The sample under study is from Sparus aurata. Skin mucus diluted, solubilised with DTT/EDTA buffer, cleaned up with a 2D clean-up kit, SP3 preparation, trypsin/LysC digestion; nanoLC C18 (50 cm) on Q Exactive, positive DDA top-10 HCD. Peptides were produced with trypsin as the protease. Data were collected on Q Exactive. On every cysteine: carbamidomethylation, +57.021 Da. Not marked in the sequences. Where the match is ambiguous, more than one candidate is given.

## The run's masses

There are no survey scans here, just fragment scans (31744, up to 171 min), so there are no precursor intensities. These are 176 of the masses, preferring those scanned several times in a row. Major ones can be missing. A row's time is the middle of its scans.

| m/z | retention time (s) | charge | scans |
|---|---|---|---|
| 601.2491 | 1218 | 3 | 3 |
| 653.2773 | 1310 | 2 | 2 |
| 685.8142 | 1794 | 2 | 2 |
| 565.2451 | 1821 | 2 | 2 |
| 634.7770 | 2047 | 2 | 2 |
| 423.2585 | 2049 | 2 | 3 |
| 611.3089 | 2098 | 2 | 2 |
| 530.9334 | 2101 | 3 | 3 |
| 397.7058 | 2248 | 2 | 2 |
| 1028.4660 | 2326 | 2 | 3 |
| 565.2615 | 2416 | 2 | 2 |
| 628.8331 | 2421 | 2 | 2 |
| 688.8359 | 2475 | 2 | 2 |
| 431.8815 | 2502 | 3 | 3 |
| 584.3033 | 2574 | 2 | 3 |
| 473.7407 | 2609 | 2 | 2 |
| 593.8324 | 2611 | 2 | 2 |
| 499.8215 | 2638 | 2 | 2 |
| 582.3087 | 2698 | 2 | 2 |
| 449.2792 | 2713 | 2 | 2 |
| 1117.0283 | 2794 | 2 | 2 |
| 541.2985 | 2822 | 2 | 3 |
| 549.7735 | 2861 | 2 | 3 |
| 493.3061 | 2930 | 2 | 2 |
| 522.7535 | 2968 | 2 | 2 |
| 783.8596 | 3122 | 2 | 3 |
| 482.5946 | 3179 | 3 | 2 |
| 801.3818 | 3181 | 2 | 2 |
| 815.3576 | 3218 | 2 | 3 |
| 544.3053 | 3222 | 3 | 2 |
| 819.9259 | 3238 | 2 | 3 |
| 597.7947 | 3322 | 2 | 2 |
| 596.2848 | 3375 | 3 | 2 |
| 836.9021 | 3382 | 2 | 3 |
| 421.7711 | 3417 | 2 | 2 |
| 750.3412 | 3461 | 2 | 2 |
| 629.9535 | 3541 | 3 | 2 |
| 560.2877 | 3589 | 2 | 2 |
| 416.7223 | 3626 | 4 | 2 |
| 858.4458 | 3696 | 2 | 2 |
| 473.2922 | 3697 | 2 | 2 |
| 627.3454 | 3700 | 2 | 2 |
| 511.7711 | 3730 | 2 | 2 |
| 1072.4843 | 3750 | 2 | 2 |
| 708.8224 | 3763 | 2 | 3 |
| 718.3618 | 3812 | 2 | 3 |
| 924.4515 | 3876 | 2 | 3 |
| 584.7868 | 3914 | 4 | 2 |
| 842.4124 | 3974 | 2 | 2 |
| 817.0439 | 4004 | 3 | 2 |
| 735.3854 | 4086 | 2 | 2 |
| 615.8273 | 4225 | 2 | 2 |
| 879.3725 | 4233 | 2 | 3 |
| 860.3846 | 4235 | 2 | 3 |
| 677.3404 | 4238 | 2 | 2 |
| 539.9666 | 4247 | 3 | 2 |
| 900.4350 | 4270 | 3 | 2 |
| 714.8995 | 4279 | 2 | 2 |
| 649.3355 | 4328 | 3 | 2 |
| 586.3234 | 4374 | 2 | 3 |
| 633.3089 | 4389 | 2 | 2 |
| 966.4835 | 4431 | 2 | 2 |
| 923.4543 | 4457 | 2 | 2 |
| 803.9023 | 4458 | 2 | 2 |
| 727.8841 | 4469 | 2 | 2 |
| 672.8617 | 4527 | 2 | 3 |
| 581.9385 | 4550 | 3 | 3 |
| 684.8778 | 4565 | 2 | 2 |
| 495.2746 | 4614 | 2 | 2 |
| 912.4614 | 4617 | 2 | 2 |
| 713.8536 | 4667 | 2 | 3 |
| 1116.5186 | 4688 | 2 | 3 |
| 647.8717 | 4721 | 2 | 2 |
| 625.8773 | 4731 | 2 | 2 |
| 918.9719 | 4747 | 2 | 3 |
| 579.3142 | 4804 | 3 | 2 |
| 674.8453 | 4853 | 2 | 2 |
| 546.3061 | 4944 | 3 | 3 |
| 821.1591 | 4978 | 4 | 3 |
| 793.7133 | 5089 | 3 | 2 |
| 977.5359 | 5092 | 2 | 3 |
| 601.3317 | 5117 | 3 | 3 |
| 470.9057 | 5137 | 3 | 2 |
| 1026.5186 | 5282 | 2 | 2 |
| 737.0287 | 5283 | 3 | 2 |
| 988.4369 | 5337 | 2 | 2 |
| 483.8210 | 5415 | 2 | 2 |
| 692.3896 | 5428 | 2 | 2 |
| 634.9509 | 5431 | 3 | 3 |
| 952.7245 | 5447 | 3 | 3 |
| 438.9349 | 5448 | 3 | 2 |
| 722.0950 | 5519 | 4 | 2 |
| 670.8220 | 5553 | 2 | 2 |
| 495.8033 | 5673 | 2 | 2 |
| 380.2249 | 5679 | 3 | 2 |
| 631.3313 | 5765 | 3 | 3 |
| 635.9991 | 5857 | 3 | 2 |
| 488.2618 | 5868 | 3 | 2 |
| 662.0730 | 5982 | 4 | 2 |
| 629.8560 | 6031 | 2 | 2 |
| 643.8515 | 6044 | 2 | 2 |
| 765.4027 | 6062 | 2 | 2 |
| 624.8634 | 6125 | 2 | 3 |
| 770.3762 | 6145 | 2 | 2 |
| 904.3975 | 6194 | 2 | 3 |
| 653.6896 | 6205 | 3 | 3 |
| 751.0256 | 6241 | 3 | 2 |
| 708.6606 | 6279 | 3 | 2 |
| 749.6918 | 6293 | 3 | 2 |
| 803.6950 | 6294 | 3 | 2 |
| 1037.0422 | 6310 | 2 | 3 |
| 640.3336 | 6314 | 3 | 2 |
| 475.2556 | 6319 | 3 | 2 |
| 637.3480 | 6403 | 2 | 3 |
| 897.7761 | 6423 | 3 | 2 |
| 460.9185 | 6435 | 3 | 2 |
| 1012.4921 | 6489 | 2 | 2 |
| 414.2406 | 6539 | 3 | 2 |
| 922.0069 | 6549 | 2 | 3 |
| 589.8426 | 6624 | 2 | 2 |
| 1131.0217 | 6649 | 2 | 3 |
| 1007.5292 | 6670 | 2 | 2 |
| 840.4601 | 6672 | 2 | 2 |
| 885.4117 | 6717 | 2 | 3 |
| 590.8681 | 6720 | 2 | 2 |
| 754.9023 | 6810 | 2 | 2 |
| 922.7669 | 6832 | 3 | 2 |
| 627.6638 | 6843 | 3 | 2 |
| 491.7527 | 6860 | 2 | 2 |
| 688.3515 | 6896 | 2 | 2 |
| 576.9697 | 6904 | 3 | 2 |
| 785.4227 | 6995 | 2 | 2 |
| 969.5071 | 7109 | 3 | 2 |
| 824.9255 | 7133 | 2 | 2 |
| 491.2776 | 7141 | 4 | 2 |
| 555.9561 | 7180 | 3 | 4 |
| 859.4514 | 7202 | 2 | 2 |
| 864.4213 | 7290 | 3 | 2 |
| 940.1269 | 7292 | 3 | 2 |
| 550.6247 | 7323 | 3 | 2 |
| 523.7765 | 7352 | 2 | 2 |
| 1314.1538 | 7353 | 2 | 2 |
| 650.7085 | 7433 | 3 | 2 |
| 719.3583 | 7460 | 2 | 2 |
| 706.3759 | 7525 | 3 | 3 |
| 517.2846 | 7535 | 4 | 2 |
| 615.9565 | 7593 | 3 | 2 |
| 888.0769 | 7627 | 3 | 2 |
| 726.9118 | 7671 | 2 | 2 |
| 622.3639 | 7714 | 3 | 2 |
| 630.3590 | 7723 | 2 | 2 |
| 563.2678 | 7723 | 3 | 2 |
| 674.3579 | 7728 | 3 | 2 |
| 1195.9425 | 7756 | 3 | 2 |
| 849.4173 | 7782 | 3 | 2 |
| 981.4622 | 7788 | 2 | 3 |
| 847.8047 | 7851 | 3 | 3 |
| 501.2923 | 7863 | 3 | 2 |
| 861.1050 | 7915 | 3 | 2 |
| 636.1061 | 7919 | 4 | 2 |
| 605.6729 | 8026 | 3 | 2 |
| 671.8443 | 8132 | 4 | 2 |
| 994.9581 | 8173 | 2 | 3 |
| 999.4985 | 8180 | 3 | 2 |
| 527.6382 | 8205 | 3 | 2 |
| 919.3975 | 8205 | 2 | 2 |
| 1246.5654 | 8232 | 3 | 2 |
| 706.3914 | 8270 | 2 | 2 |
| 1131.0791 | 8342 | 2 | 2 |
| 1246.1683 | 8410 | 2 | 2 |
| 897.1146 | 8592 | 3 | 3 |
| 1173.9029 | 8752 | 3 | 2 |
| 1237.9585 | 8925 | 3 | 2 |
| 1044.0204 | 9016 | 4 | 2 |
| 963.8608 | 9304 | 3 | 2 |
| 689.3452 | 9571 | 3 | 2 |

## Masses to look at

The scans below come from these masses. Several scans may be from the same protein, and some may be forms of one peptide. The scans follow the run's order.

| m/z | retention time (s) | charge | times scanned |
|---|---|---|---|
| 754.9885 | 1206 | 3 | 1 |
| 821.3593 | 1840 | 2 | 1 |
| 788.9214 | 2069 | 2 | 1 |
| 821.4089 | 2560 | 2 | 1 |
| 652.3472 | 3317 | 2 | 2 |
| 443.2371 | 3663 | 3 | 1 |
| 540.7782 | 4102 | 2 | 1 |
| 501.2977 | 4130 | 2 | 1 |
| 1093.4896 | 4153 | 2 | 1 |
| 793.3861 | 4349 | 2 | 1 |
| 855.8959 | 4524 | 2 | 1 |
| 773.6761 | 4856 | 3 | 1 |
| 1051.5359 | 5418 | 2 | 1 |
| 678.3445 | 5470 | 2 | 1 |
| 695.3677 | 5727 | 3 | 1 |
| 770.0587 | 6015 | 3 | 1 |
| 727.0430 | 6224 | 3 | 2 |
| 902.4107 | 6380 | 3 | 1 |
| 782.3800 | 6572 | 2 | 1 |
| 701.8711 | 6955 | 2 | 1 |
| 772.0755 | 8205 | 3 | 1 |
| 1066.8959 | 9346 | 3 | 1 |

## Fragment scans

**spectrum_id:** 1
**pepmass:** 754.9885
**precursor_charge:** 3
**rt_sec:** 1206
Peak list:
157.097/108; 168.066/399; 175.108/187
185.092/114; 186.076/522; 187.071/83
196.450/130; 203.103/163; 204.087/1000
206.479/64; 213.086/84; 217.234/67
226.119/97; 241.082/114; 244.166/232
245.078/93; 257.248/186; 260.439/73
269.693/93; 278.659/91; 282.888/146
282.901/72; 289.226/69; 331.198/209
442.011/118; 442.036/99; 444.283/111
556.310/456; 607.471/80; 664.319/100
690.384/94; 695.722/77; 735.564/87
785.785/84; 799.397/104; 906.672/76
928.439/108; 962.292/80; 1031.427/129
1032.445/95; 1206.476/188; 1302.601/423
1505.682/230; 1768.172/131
Explained peaks: 244.166 [y2], 331.198 [y3], 556.310 [y5], 278.659 [y5++], 799.397 [y7], 928.439 [y8], 203.103 [b2], 1206.476 [b10], 157.097 [y3-H2O++], 185.092 [b2-H2O], 175.108 [a2]
Leading candidate: TTETREEEDDEEENPQSPK
Reliability: 90%

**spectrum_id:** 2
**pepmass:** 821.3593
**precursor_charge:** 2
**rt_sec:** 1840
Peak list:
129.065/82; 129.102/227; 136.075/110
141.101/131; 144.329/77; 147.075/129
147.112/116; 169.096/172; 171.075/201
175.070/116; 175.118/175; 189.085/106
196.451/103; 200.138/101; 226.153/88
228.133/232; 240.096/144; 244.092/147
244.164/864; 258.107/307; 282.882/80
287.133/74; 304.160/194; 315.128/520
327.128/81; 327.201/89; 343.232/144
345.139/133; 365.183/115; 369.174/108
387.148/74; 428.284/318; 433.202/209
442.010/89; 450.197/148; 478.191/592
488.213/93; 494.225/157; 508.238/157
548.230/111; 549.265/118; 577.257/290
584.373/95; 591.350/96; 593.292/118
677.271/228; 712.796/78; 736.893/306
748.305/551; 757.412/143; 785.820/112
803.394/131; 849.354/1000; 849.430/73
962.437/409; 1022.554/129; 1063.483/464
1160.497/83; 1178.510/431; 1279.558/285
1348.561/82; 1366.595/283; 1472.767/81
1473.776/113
Explained peaks: 175.118 [y1], 304.160 [y2], 433.202 [y3], 548.230 [y4], 677.271 [y5], 748.305 [y6], 849.354 [y7], 962.437 [y8], 1063.483 [y9], 1178.510 [y10], 1279.558 [y11], 1366.595 [y12], 175.070 [b2], 287.133 [y2-NH3], 1160.497 [y10-H2O], 258.107 [b3-H2O], 345.139 [b4-H2O], 147.075 [a2], 171.075 [int. ST-H2O], 189.085 [int. ST]
Leading candidate: SSTSTDTLTAEDEER
Reliability: 99%

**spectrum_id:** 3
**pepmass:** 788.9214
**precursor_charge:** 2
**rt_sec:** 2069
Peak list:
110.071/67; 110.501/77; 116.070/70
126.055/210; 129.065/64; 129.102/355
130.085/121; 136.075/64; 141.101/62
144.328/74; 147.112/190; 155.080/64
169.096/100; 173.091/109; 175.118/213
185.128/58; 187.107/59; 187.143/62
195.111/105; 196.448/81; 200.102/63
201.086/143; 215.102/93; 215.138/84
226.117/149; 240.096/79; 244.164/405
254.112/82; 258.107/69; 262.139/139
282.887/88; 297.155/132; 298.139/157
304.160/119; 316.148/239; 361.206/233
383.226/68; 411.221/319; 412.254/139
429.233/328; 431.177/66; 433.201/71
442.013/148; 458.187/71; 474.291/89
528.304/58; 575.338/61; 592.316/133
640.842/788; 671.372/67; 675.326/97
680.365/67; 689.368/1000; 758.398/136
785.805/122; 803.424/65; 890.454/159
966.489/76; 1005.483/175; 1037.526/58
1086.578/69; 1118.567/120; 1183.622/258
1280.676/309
Explained peaks: 147.112 [y1], 244.164 [y2], 412.254 [y4], 671.372 [y7], 1086.578 [y12], 1183.622 [y13], 592.316 [y13++], 1280.676 [y14], 640.842 [y14++], 689.368 [y15++], 129.065 [b2], 200.102 [b3], 297.155 [b4], 129.102 [y1-H2O], 130.085 [y1-NH3], 680.365 [y15-H2O++], 226.117 [int. GAP]
Leading candidate: AGAPPPSGSAISTAPAPK
Reliability: 99%

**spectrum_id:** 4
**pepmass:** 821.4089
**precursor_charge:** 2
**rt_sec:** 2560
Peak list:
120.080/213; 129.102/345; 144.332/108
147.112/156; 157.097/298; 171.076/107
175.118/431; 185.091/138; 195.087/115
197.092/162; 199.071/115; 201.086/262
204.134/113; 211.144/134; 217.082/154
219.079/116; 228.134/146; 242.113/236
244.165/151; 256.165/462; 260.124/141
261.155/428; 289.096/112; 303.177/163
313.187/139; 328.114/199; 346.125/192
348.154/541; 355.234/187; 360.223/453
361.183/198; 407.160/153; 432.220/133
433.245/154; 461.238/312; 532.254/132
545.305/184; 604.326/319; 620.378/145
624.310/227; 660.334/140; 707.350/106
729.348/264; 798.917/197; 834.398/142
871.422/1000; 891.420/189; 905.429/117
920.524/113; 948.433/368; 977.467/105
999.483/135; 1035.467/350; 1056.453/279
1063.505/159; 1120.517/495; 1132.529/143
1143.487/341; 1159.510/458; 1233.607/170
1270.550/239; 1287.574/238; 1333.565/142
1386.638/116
Explained peaks: 175.118 [y1], 361.183 [y3], 660.334 [y6], 871.422 [y9], 999.483 [y10], 1159.510 [y11], 1287.574 [y12], 1386.638 [y13], 157.097 [b2], 256.165 [b3], 355.234 [b4], 1270.550 [y12-NH3], 129.102 [a2], 228.134 [int. GAV]
Leading candidate: GVVVQCQPGGAVEADR
Reliability: 90%

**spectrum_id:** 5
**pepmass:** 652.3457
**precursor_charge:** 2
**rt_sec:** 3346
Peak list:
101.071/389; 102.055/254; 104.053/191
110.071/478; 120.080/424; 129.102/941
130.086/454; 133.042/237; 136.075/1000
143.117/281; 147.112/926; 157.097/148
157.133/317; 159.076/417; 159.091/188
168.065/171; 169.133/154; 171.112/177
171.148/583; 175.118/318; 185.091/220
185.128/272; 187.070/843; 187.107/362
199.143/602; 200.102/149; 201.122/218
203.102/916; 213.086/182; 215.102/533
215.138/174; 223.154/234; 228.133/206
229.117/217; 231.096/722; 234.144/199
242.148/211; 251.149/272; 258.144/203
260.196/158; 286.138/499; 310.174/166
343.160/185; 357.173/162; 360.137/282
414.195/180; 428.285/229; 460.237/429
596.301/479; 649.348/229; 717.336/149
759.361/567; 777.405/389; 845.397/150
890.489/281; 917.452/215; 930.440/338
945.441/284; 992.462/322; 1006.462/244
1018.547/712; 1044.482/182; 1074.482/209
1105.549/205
Explained peaks: 147.112 [y1], 260.196 [y2], 649.348 [y6], 777.405 [y7], 890.489 [y8], 1018.547 [y10], 187.070 [b2], 286.138 [b3], 343.160 [b4], 414.195 [b5], 1044.482 [b11], 129.102 [y1-H2O], 130.086 [y1-NH3], 159.076 [a2], 258.144 [a3], 228.133 [int. AVG], 242.148 [int. GAI], 101.071 [Q immonium]
Leading candidate: DAVGAIQNSTSIK
Reliability: 99%

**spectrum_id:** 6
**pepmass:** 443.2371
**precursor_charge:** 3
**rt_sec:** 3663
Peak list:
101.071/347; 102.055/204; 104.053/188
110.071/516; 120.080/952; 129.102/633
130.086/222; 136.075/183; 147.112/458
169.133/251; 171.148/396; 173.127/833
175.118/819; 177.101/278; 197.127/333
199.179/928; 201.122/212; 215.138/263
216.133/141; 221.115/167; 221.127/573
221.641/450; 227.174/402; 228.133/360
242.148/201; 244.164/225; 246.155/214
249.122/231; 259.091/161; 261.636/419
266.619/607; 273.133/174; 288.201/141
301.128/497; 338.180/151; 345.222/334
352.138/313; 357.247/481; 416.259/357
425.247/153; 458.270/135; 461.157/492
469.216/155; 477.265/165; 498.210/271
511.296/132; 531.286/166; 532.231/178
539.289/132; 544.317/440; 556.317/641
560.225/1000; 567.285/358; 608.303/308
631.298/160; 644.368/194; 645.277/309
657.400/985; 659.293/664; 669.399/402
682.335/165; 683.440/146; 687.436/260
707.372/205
Explained peaks: 175.118 [y1], 246.155 [y2], 345.222 [y3], 221.641 [y4++], 556.317 [y5], 669.399 [y6], 301.128 [b2], 461.157 [b3], 560.225 [b4], 659.293 [b5], 425.247 [y4-NH3], 539.289 [y5-NH3], 273.133 [a2], 532.231 [a4], 631.298 [a5], 110.071 [H immonium], 136.075 [Y immonium]
Leading candidate: HYCVVLNPVAR
Reliability: 99%

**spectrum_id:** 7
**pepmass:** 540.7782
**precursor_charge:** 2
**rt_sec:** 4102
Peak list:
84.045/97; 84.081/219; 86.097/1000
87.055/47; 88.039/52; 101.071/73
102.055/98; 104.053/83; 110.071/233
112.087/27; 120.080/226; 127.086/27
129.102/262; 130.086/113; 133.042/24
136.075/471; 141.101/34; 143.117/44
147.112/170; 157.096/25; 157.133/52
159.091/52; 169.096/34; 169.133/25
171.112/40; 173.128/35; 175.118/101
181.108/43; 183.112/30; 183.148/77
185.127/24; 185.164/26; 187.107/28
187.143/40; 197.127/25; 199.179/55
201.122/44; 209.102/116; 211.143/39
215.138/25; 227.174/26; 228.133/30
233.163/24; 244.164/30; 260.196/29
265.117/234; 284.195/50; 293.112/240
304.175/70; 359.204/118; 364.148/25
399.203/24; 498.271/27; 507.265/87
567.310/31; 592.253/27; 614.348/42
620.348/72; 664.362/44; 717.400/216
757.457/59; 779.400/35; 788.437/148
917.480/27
Explained peaks: 175.118 [y1], 507.265 [y4], 620.348 [y5], 717.400 [y6], 359.204 [y6++], 788.437 [y7], 917.480 [y8], 293.112 [b2], 364.148 [b3], 265.117 [a2], 141.101 [int. AP-CO], 169.096 [int. AP], 183.148 [int. PL-CO], 211.143 [int. PL], 84.045 [E-H2O immonium], 86.097 [L/I immonium], 87.055 [N immonium], 102.055 [E immonium], 112.087 [R-NH3 immonium], 120.080 [F immonium], 136.075 [Y immonium]
Leading candidate: YEAPLFNAR
Reliability: 99%

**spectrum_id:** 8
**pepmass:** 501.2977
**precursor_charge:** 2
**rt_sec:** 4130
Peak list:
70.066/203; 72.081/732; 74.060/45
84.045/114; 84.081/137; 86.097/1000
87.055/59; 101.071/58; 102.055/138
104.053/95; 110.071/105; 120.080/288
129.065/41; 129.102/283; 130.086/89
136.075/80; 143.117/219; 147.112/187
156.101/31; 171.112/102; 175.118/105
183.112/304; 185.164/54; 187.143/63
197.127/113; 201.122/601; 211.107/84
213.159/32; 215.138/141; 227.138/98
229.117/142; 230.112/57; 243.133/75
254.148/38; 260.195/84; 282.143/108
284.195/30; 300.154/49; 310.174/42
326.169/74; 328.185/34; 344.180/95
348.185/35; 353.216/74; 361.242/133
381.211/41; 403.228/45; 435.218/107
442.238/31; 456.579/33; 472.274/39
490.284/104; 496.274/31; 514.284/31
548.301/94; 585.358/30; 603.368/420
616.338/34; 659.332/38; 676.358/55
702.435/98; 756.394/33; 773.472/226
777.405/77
Explained peaks: 147.112 [y1], 260.195 [y2], 361.242 [y3], 490.284 [y4], 603.368 [y5], 702.435 [y6], 773.472 [y7], 229.117 [b2], 300.154 [b3], 129.102 [y1-H2O], 130.086 [y1-NH3], 472.274 [y4-H2O], 585.358 [y5-H2O], 211.107 [b2-H2O], 282.143 [b3-H2O], 381.211 [b4-H2O], 102.055 [a1], 201.122 [a2], 143.117 [int. VA-CO], 171.112 [int. VA], 185.164 [int. VL-CO], 187.143 [int. TI-CO], 197.127 [int. TI-H2O], 213.159 [int. VL], 215.138 [int. TI], 243.133 [int. LE], 284.195 [int. AVL], 326.169 [int. LET-H2O], 344.180 [int. LET], 72.081 [V immonium], 74.060 [T immonium], 84.045 [E-H2O immonium], 84.081 [K-NH3 immonium], 86.097 [L/I immonium]
Leading candidate: EVAVLETIK
Reliability: 99%

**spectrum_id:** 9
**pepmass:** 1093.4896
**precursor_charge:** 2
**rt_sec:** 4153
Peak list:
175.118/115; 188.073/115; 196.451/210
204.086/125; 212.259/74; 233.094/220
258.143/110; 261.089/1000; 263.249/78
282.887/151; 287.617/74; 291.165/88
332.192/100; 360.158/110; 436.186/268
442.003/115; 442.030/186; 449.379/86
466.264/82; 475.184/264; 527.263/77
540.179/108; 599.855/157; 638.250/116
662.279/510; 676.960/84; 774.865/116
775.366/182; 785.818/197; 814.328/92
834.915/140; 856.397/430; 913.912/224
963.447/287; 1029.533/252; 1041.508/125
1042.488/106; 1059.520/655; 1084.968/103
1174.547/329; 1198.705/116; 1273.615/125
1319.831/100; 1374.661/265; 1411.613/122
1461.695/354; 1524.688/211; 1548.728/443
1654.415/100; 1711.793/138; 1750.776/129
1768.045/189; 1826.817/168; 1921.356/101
Explained peaks: 436.186 [y3], 662.279 [y5], 775.366 [y6], 1059.520 [y8], 1174.547 [y9], 1273.615 [y10], 1374.661 [y11], 1461.695 [y12], 1548.728 [y13], 774.865 [y13++], 1711.793 [y14], 856.397 [y14++], 1826.817 [y15], 913.912 [y15++], 963.447 [y16++], 261.089 [b2], 360.158 [b3], 475.184 [b4], 638.250 [b5], 1411.613 [b12], 1524.688 [b13], 1750.776 [b15], 258.143 [y2-H2O], 1041.508 [y8-H2O], 1042.488 [y8-NH3], 233.094 [a2], 1084.968 [precursor-NH3++]
Leading candidate: MEVDYSSTVDQRLPECEK
Reliability: 99%

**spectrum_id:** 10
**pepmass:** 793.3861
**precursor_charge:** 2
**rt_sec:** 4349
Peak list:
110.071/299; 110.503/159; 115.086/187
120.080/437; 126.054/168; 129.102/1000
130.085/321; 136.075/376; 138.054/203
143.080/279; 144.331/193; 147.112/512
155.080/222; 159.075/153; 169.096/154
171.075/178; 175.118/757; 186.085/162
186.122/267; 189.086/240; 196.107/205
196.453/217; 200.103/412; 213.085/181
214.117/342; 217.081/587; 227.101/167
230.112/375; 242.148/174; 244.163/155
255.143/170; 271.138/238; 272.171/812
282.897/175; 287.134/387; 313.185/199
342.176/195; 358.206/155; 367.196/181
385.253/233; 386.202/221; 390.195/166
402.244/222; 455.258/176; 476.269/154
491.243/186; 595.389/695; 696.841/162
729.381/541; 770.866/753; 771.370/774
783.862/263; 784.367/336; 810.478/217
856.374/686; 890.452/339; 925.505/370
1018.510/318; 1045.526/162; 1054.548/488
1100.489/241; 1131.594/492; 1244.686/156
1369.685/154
Explained peaks: 175.118 [y1], 272.171 [y2], 385.253 [y3], 595.389 [y5], 810.478 [y7], 925.505 [y8], 1054.548 [y9], 1369.685 [y12], 217.081 [b2], 255.143 [y2-NH3], 189.086 [a2]
Leading candidate: SESDLEDSQPIIPR
Reliability: 99%

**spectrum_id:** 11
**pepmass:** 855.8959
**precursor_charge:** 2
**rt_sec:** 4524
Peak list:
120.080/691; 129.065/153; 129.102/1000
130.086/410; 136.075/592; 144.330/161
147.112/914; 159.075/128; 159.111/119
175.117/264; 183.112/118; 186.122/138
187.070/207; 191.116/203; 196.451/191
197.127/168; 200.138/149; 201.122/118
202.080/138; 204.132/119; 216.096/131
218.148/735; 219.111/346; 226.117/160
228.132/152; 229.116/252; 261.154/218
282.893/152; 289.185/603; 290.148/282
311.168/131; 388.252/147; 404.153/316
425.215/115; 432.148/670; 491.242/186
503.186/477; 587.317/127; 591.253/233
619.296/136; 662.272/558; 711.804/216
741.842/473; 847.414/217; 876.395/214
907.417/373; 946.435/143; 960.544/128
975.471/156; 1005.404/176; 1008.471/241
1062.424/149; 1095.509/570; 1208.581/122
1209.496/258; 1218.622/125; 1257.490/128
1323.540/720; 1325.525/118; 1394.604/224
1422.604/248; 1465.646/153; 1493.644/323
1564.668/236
Explained peaks: 147.112 [y1], 218.148 [y2], 289.185 [y3], 388.252 [y4], 619.296 [y11++], 741.842 [y13++], 229.116 [b2], 1005.404 [b8], 1062.424 [b9], 1209.496 [b10], 1323.540 [b11], 662.272 [b11++], 1422.604 [b12], 711.804 [b12++], 1493.644 [b13], 1564.668 [b14], 129.102 [y1-H2O], 130.086 [y1-NH3], 200.138 [y2-H2O], 1465.646 [y13-NH3], 201.122 [a2], 1394.604 [a12], 159.075 [int. EG-CO], 187.070 [int. EG], 120.080 [F immonium]
Leading candidate: IDMNMRDEGFNVAAK
Reliability: 90%

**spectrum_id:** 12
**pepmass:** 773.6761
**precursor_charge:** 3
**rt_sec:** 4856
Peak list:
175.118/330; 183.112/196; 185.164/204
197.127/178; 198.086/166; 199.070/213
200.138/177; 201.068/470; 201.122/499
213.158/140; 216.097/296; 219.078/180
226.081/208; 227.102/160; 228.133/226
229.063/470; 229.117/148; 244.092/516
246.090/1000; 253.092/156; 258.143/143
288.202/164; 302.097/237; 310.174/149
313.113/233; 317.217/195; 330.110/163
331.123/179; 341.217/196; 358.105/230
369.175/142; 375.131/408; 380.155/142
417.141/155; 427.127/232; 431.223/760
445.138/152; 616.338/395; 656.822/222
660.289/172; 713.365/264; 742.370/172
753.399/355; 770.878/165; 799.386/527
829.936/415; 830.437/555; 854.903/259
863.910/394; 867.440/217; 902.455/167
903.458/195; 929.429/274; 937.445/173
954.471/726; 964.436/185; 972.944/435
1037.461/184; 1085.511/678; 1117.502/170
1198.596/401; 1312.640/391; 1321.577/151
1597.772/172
Explained peaks: 317.217 [y3], 616.338 [y6], 753.399 [y7], 867.440 [y8], 954.471 [y9], 1085.511 [y10], 1198.596 [y11], 1312.640 [y12], 656.822 [y12++], 713.365 [y13++], 770.878 [y14++], 1597.772 [y15], 799.386 [y15++], 863.910 [y16++], 929.429 [y17++], 972.944 [y18++], 1037.461 [y19++], 246.090 [b2], 375.131 [b3], 937.445 [y9-NH3], 854.903 [y16-H2O++], 964.436 [y18-NH3++], 229.063 [b2-NH3], 358.105 [b3-NH3], 445.138 [b4-NH3], 200.138 [int. IN-CO], 201.068 [int. SM-H2O], 201.122 [int. DI-CO], 216.097 [int. NE-CO], 219.078 [int. SM], 226.081 [int. NE-H2O], 228.133 [int. IN], 229.117 [int. DI], 244.092 [int. NE], 302.097 [int. EGD], 313.113 [int. NES-H2O], 331.123 [int. NES], 341.217 [int. INL]
Leading candidate: MNESMEGDINLMSNHGNQGLK
Reliability: 99%

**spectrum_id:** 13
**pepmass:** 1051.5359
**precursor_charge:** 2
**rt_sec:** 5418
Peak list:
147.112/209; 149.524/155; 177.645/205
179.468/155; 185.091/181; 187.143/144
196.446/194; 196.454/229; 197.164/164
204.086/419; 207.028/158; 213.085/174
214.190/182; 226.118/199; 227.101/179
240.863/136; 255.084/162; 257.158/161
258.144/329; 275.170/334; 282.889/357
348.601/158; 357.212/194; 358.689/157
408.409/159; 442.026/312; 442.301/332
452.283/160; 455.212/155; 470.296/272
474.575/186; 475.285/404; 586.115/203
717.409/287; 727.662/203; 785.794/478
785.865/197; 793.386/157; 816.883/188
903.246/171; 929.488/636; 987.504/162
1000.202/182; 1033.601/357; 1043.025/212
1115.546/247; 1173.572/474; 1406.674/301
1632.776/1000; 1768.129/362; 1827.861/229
Explained peaks: 147.112 [y1], 275.170 [y2], 475.285 [y4], 717.409 [y6], 929.488 [y8], 1115.546 [y10], 1406.674 [y12], 1632.776 [y14], 816.883 [y14++], 357.212 [b3], 470.296 [b4], 987.504 [b8], 1173.572 [b10], 257.158 [y2-H2O], 258.144 [y2-NH3], 452.283 [b4-H2O], 214.190 [a2], 442.301 [a4], 1043.025 [precursor-NH3++], 185.091 [int. PD-CO], 213.085 [int. PD], 227.101 [int. PE], 455.212 [int. DLPE]
Leading candidate: KIDLPEYQGEPDEISIQK
Reliability: 99%

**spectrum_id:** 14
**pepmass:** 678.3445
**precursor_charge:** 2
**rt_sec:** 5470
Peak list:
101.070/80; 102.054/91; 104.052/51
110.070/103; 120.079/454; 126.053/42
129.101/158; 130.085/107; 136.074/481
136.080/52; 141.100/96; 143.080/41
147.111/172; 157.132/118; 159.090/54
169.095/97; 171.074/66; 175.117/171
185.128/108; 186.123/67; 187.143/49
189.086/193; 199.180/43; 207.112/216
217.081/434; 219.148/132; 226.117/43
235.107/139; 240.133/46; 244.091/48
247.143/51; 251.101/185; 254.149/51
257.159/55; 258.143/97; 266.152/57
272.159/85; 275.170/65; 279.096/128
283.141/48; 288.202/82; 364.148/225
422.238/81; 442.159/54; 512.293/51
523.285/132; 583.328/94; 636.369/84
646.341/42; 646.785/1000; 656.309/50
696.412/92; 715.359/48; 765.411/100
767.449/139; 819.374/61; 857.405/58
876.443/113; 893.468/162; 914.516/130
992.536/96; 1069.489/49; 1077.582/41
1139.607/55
Explained peaks: 147.111 [y1], 275.170 [y2], 422.238 [y3], 523.285 [y4], 636.369 [y5], 765.411 [y6], 893.468 [y7], 992.536 [y8], 1139.607 [y9], 217.081 [b2], 364.148 [b3], 129.101 [y1-H2O], 130.085 [y1-NH3], 257.159 [y2-H2O], 258.143 [y2-NH3], 876.443 [y7-NH3], 189.086 [a2], 101.070 [Q immonium], 102.054 [E immonium], 120.079 [F immonium]
Leading candidate: SEFVQEITFQK
Reliability: 99%

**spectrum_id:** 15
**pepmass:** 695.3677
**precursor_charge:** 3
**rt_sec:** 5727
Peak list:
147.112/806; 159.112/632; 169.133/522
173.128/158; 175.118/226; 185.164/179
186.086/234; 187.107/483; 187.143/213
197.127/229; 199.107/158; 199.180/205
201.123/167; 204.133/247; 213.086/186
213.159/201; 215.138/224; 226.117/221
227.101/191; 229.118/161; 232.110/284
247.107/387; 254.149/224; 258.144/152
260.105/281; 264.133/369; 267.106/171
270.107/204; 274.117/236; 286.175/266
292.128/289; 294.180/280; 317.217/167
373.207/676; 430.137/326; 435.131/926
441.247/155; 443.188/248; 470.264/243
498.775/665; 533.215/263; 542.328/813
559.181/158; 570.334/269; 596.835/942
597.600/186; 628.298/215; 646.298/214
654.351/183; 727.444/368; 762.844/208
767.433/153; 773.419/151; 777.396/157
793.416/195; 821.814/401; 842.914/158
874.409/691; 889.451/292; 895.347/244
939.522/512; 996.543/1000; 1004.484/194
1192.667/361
Explained peaks: 147.112 [y1], 204.133 [y2], 317.217 [y3], 159.112 [y3++], 542.328 [y5], 727.444 [y7], 939.522 [y9], 470.264 [y9++], 996.543 [y10], 498.775 [y10++], 1192.667 [y12], 596.835 [y12++], 654.351 [y13++], 767.433 [y15++], 292.128 [b2], 777.396 [b6], 187.107 [y2-NH3], 274.117 [b2-H2O], 435.131 [b3-NH3], 533.215 [b4-H2O], 646.298 [b5-H2O], 874.409 [b7-H2O], 264.133 [a2], 169.133 [int. PV-CO], 185.164 [int. VI-CO], 197.127 [int. PV], 201.123 [int. LD-CO], 213.086 [int. DP], 213.159 [int. VI], 226.117 [int. PQ], 229.118 [int. LD], 232.110 [int. CV-CO], 254.149 [int. PVG], 260.105 [int. CV], 270.107 [int. GPD]
Leading candidate: QYCVILDPVGPDGKPQLGK
Reliability: 99%

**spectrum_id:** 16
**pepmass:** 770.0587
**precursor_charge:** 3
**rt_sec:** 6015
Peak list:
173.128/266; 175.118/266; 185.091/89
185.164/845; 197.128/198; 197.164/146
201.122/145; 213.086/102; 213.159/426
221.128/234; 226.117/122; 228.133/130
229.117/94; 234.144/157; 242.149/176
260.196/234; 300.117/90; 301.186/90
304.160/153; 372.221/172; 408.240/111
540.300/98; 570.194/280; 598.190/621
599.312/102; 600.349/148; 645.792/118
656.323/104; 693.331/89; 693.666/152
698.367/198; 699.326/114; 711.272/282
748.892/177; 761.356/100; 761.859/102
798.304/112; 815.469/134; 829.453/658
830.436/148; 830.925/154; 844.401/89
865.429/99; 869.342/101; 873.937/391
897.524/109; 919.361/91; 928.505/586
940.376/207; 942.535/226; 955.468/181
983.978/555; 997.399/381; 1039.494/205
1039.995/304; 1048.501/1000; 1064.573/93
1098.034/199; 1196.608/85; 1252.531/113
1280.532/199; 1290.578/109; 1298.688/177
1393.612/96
Explained peaks: 175.118 [y1], 304.160 [y2], 815.469 [y6], 408.240 [y6++], 698.367 [y12++], 748.892 [y13++], 873.937 [y15++], 955.468 [y16++], 983.978 [y17++], 656.323 [y17+++], 1048.501 [y18++], 1098.034 [y19++], 213.159 [b2], 865.429 [y15-NH3++], 1039.494 [y18-H2O++], 1039.995 [y18-NH3++], 185.164 [a2]
Leading candidate: IVEGYSYTHLSAGDLLREER
Reliability: 99%

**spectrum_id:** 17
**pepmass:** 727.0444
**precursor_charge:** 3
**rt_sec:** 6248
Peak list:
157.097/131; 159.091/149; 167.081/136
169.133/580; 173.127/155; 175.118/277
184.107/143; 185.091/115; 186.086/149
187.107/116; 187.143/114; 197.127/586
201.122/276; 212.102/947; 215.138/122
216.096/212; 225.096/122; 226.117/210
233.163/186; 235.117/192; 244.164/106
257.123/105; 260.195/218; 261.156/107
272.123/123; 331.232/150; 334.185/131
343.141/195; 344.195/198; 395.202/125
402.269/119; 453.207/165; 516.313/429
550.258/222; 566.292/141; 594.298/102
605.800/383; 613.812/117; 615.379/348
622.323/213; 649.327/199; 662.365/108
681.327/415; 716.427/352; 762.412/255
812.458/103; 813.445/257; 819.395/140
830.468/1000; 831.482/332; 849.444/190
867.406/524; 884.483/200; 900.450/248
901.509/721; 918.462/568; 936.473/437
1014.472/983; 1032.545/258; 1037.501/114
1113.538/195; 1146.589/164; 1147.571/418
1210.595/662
Explained peaks: no assignments
Leading candidate: unidentified

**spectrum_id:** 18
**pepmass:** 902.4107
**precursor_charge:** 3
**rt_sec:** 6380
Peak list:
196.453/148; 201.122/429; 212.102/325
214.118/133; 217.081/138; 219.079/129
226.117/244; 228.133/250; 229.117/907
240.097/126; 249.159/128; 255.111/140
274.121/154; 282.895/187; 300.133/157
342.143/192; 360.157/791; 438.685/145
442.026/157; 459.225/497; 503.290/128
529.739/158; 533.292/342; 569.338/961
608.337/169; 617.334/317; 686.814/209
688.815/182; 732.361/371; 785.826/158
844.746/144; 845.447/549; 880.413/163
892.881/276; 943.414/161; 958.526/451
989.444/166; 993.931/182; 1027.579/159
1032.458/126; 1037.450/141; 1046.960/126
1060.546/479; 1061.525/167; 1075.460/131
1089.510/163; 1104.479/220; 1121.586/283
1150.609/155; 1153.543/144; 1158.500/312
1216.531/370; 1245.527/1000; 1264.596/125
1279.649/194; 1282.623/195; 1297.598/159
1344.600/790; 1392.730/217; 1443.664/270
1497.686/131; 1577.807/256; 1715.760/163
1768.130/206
Explained peaks: no assignments
Leading candidate: no reliable match

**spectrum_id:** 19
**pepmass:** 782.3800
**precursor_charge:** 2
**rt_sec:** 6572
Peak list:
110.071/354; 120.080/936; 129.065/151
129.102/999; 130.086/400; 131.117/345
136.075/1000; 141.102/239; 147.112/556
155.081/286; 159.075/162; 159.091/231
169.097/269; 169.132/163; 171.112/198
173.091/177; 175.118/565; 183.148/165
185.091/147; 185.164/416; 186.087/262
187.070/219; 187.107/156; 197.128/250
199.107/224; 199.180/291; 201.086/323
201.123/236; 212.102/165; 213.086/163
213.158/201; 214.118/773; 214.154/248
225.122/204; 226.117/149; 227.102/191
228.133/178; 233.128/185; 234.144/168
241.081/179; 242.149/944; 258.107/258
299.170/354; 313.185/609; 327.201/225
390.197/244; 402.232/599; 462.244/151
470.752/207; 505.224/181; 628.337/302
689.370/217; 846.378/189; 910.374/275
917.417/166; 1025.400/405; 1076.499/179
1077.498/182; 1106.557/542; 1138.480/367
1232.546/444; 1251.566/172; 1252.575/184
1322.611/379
Explained peaks: 147.112 [y1], 390.197 [y4], 505.224 [y5], 910.374 [y8], 1025.400 [y9], 1138.480 [y10], 1251.566 [y11], 1322.611 [y12], 242.149 [b2], 313.185 [b3], 129.102 [y1-H2O], 130.086 [y1-NH3], 225.122 [b2-NH3], 214.154 [a2], 120.080 [F immonium], 1252.575 [y11 13C]
Leading candidate: LQALLDFEEDGGEK
Reliability: 99%

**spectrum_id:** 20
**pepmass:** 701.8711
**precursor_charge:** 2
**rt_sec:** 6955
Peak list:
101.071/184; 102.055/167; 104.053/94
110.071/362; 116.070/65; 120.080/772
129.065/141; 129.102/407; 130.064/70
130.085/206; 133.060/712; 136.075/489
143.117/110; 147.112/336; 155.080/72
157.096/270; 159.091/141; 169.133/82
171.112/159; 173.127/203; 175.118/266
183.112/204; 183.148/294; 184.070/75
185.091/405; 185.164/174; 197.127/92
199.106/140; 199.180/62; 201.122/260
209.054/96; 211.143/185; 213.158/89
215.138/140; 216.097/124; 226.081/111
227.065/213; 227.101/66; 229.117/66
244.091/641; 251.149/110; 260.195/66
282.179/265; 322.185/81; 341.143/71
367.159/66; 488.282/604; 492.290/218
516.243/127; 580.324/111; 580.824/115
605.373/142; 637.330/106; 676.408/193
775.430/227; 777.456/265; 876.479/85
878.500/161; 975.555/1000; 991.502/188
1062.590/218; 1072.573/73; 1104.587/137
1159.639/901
Explained peaks: 175.118 [y1], 322.185 [y2], 492.290 [y4], 605.373 [y5], 676.408 [y6], 777.456 [y7], 878.500 [y8], 975.555 [y9], 488.282 [y9++], 1062.590 [y10], 1159.639 [y11], 580.324 [y11++], 244.091 [b2], 341.143 [b3], 226.081 [b2-H2O], 227.065 [b2-NH3], 216.097 [a2], 143.117 [int. LG-CO], 157.096 [int. PS-CO], 171.112 [int. LG], 185.091 [int. PS], 199.106 [int. PT], 101.071 [Q immonium], 120.080 [F immonium], 580.824 [y11++ 13C]
Leading candidate: DQPSPTTALGIFR
Reliability: 99%

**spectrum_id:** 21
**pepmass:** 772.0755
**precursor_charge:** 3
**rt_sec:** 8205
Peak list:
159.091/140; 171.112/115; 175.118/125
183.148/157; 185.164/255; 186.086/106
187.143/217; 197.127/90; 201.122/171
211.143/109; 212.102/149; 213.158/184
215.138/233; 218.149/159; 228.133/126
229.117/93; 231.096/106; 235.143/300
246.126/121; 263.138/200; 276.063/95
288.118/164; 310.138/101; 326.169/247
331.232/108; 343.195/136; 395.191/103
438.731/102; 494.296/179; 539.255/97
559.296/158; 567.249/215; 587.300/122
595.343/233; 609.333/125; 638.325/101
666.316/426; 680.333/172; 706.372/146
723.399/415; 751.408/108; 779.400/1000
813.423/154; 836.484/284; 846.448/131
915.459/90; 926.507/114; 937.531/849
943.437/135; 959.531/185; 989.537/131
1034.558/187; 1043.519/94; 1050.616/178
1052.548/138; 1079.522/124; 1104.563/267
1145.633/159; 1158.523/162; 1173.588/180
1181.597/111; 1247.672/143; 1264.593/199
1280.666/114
Explained peaks: 218.149 [y2], 331.232 [y3], 494.296 [y4], 595.343 [y5], 723.399 [y6], 836.484 [y7], 937.531 [y8], 1050.616 [y9], 228.133 [b3], 567.249 [b6], 666.316 [b7], 779.400 [b8], 438.731 [b9++], 989.537 [b10], 1104.563 [b11], 1264.593 [b12], 201.122 [y2-NH3], 706.372 [y6-NH3], 680.333 [b13-H2O++], 539.255 [a6], 638.325 [a7], 751.408 [a8], 183.148 [int. LP-CO], 185.164 [int. VL-CO], 187.143 [int. IT-CO], 197.127 [int. IT-H2O], 211.143 [int. LP], 213.158 [int. VL], 215.138 [int. IT], 229.117 [int. LD], 276.063 [int. DC], 326.169 [int. PLD], 343.195 [int. TIQ]
Leading candidate: VGADSHVLPLDCITIQTYLAK
Reliability: 99%

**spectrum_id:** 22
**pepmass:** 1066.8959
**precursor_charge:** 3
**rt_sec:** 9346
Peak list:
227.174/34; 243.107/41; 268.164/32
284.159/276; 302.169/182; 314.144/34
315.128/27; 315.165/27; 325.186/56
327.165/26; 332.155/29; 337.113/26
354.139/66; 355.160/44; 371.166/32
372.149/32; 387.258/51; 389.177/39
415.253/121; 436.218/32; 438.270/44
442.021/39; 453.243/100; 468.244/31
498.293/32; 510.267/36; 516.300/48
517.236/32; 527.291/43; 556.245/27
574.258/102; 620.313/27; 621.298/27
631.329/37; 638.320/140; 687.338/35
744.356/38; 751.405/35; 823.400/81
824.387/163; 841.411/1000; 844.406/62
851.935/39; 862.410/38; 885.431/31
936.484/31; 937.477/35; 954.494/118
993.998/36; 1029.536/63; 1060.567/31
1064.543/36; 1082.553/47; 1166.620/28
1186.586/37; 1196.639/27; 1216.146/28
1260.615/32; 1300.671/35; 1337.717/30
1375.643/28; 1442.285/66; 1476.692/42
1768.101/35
Explained peaks: 332.155 [y3], 389.177 [y4], 517.236 [y5], 574.258 [y6], 687.338 [y7], 744.356 [y8], 841.411 [y9], 954.494 [y10], 1082.553 [y12], 302.169 [b3], 415.253 [b4], 516.300 [b5], 631.329 [b6], 862.410 [b9], 1186.586 [b12], 314.144 [y3-H2O], 315.128 [y3-NH3], 371.166 [y4-H2O], 372.149 [y4-NH3], 824.387 [y9-NH3], 937.477 [y10-NH3], 284.159 [b3-H2O], 498.293 [b5-H2O], 844.406 [b9-H2O], 387.258 [a4], 227.174 [int. LI], 243.107 [int. ANG], 268.164 [int. LPG], 325.186 [int. PIN], 438.270 [int. PINL], 453.243 [int. PGLGQ], 510.267 [int. PGLGQG]
Leading candidate: STLITDGSSPINLFTTANGLLGALPGLGQGQGQ
Reliability: 90%

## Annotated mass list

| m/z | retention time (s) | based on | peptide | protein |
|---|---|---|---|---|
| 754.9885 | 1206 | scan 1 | TTETREEEDDEEENPQSPK | srpk1a |
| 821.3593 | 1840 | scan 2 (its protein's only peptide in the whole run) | SSTSTDTLTAEDEER | FAM83B (rests on one peptide) |
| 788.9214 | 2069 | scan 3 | AGAPPPSGSAISTAPAPK | srpk1a |
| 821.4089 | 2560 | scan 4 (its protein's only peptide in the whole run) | GVVVQCQPGGAVEADR | Regulatory factor X, 5 (A0A671UQQ2) (rests on one peptide) |
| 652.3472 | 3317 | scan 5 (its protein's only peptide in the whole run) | DAVGAIQNSTSIK | CUL4A (rests on one peptide) |
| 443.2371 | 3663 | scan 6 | HYCVVLNPVAR | MVP |
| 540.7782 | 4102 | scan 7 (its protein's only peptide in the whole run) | YEAPLFNAR | NDUFS1 (rests on one peptide) |
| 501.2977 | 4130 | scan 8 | EVAVLETIK | MVP |
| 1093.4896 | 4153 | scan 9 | MEVDYSSTVDQRLPECEK | PSMD12 |
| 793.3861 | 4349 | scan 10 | SESDLEDSQPIIPR | TOP2B |
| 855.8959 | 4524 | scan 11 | IDMNMRDEGFNVAAK | AGL |
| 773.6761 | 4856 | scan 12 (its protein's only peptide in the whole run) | MNESMEGDINLMSNHGNQGLK | rab3db (rests on one peptide) |
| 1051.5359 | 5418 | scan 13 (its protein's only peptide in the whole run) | KIDLPEYQGEPDEISIQK | ITPA (rests on one peptide) |
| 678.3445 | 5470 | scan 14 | SEFVQEITFQK | AGL |
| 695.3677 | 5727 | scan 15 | QYCVILDPVGPDGKPQLGK | MVP |
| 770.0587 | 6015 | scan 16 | IVEGYSYTHLSAGDLLREER | CMPK1 |
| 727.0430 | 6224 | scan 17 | unknown | - |
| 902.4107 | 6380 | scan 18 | unknown | - |
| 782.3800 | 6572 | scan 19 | LQALLDFEEDGGEK | MVP |
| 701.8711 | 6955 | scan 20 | DQPSPTTALGIFR | PARP12 |
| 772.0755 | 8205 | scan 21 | VGADSHVLPLDCITIQTYLAK | AGL |
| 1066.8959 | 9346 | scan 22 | STLITDGSSPINLFTTANGLLGALPGLGQGQGQ | MVP |

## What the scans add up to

- Scans 1 and 3: 2 peptides of non-specific serine/threonine protein kinase (srpk1a, A0A671YUE6). These scans cover residues 242-259 and 296-314 of its 643 residues.
- Scans 6, 8, 15, 19 and 22: 5 peptides of Major vault protein (MVP, A0A671WGR6). These scans cover residues 70-80, 136-149, 169-177, 293-311 and 850-882 of its 882 residues.
- Scans 11, 14 and 21: 3 peptides of Glycogen debranching enzyme (AGL, A0A671UFB2). These scans cover residues 124-144, 839-849 and 1236-1250 of its 1542 residues.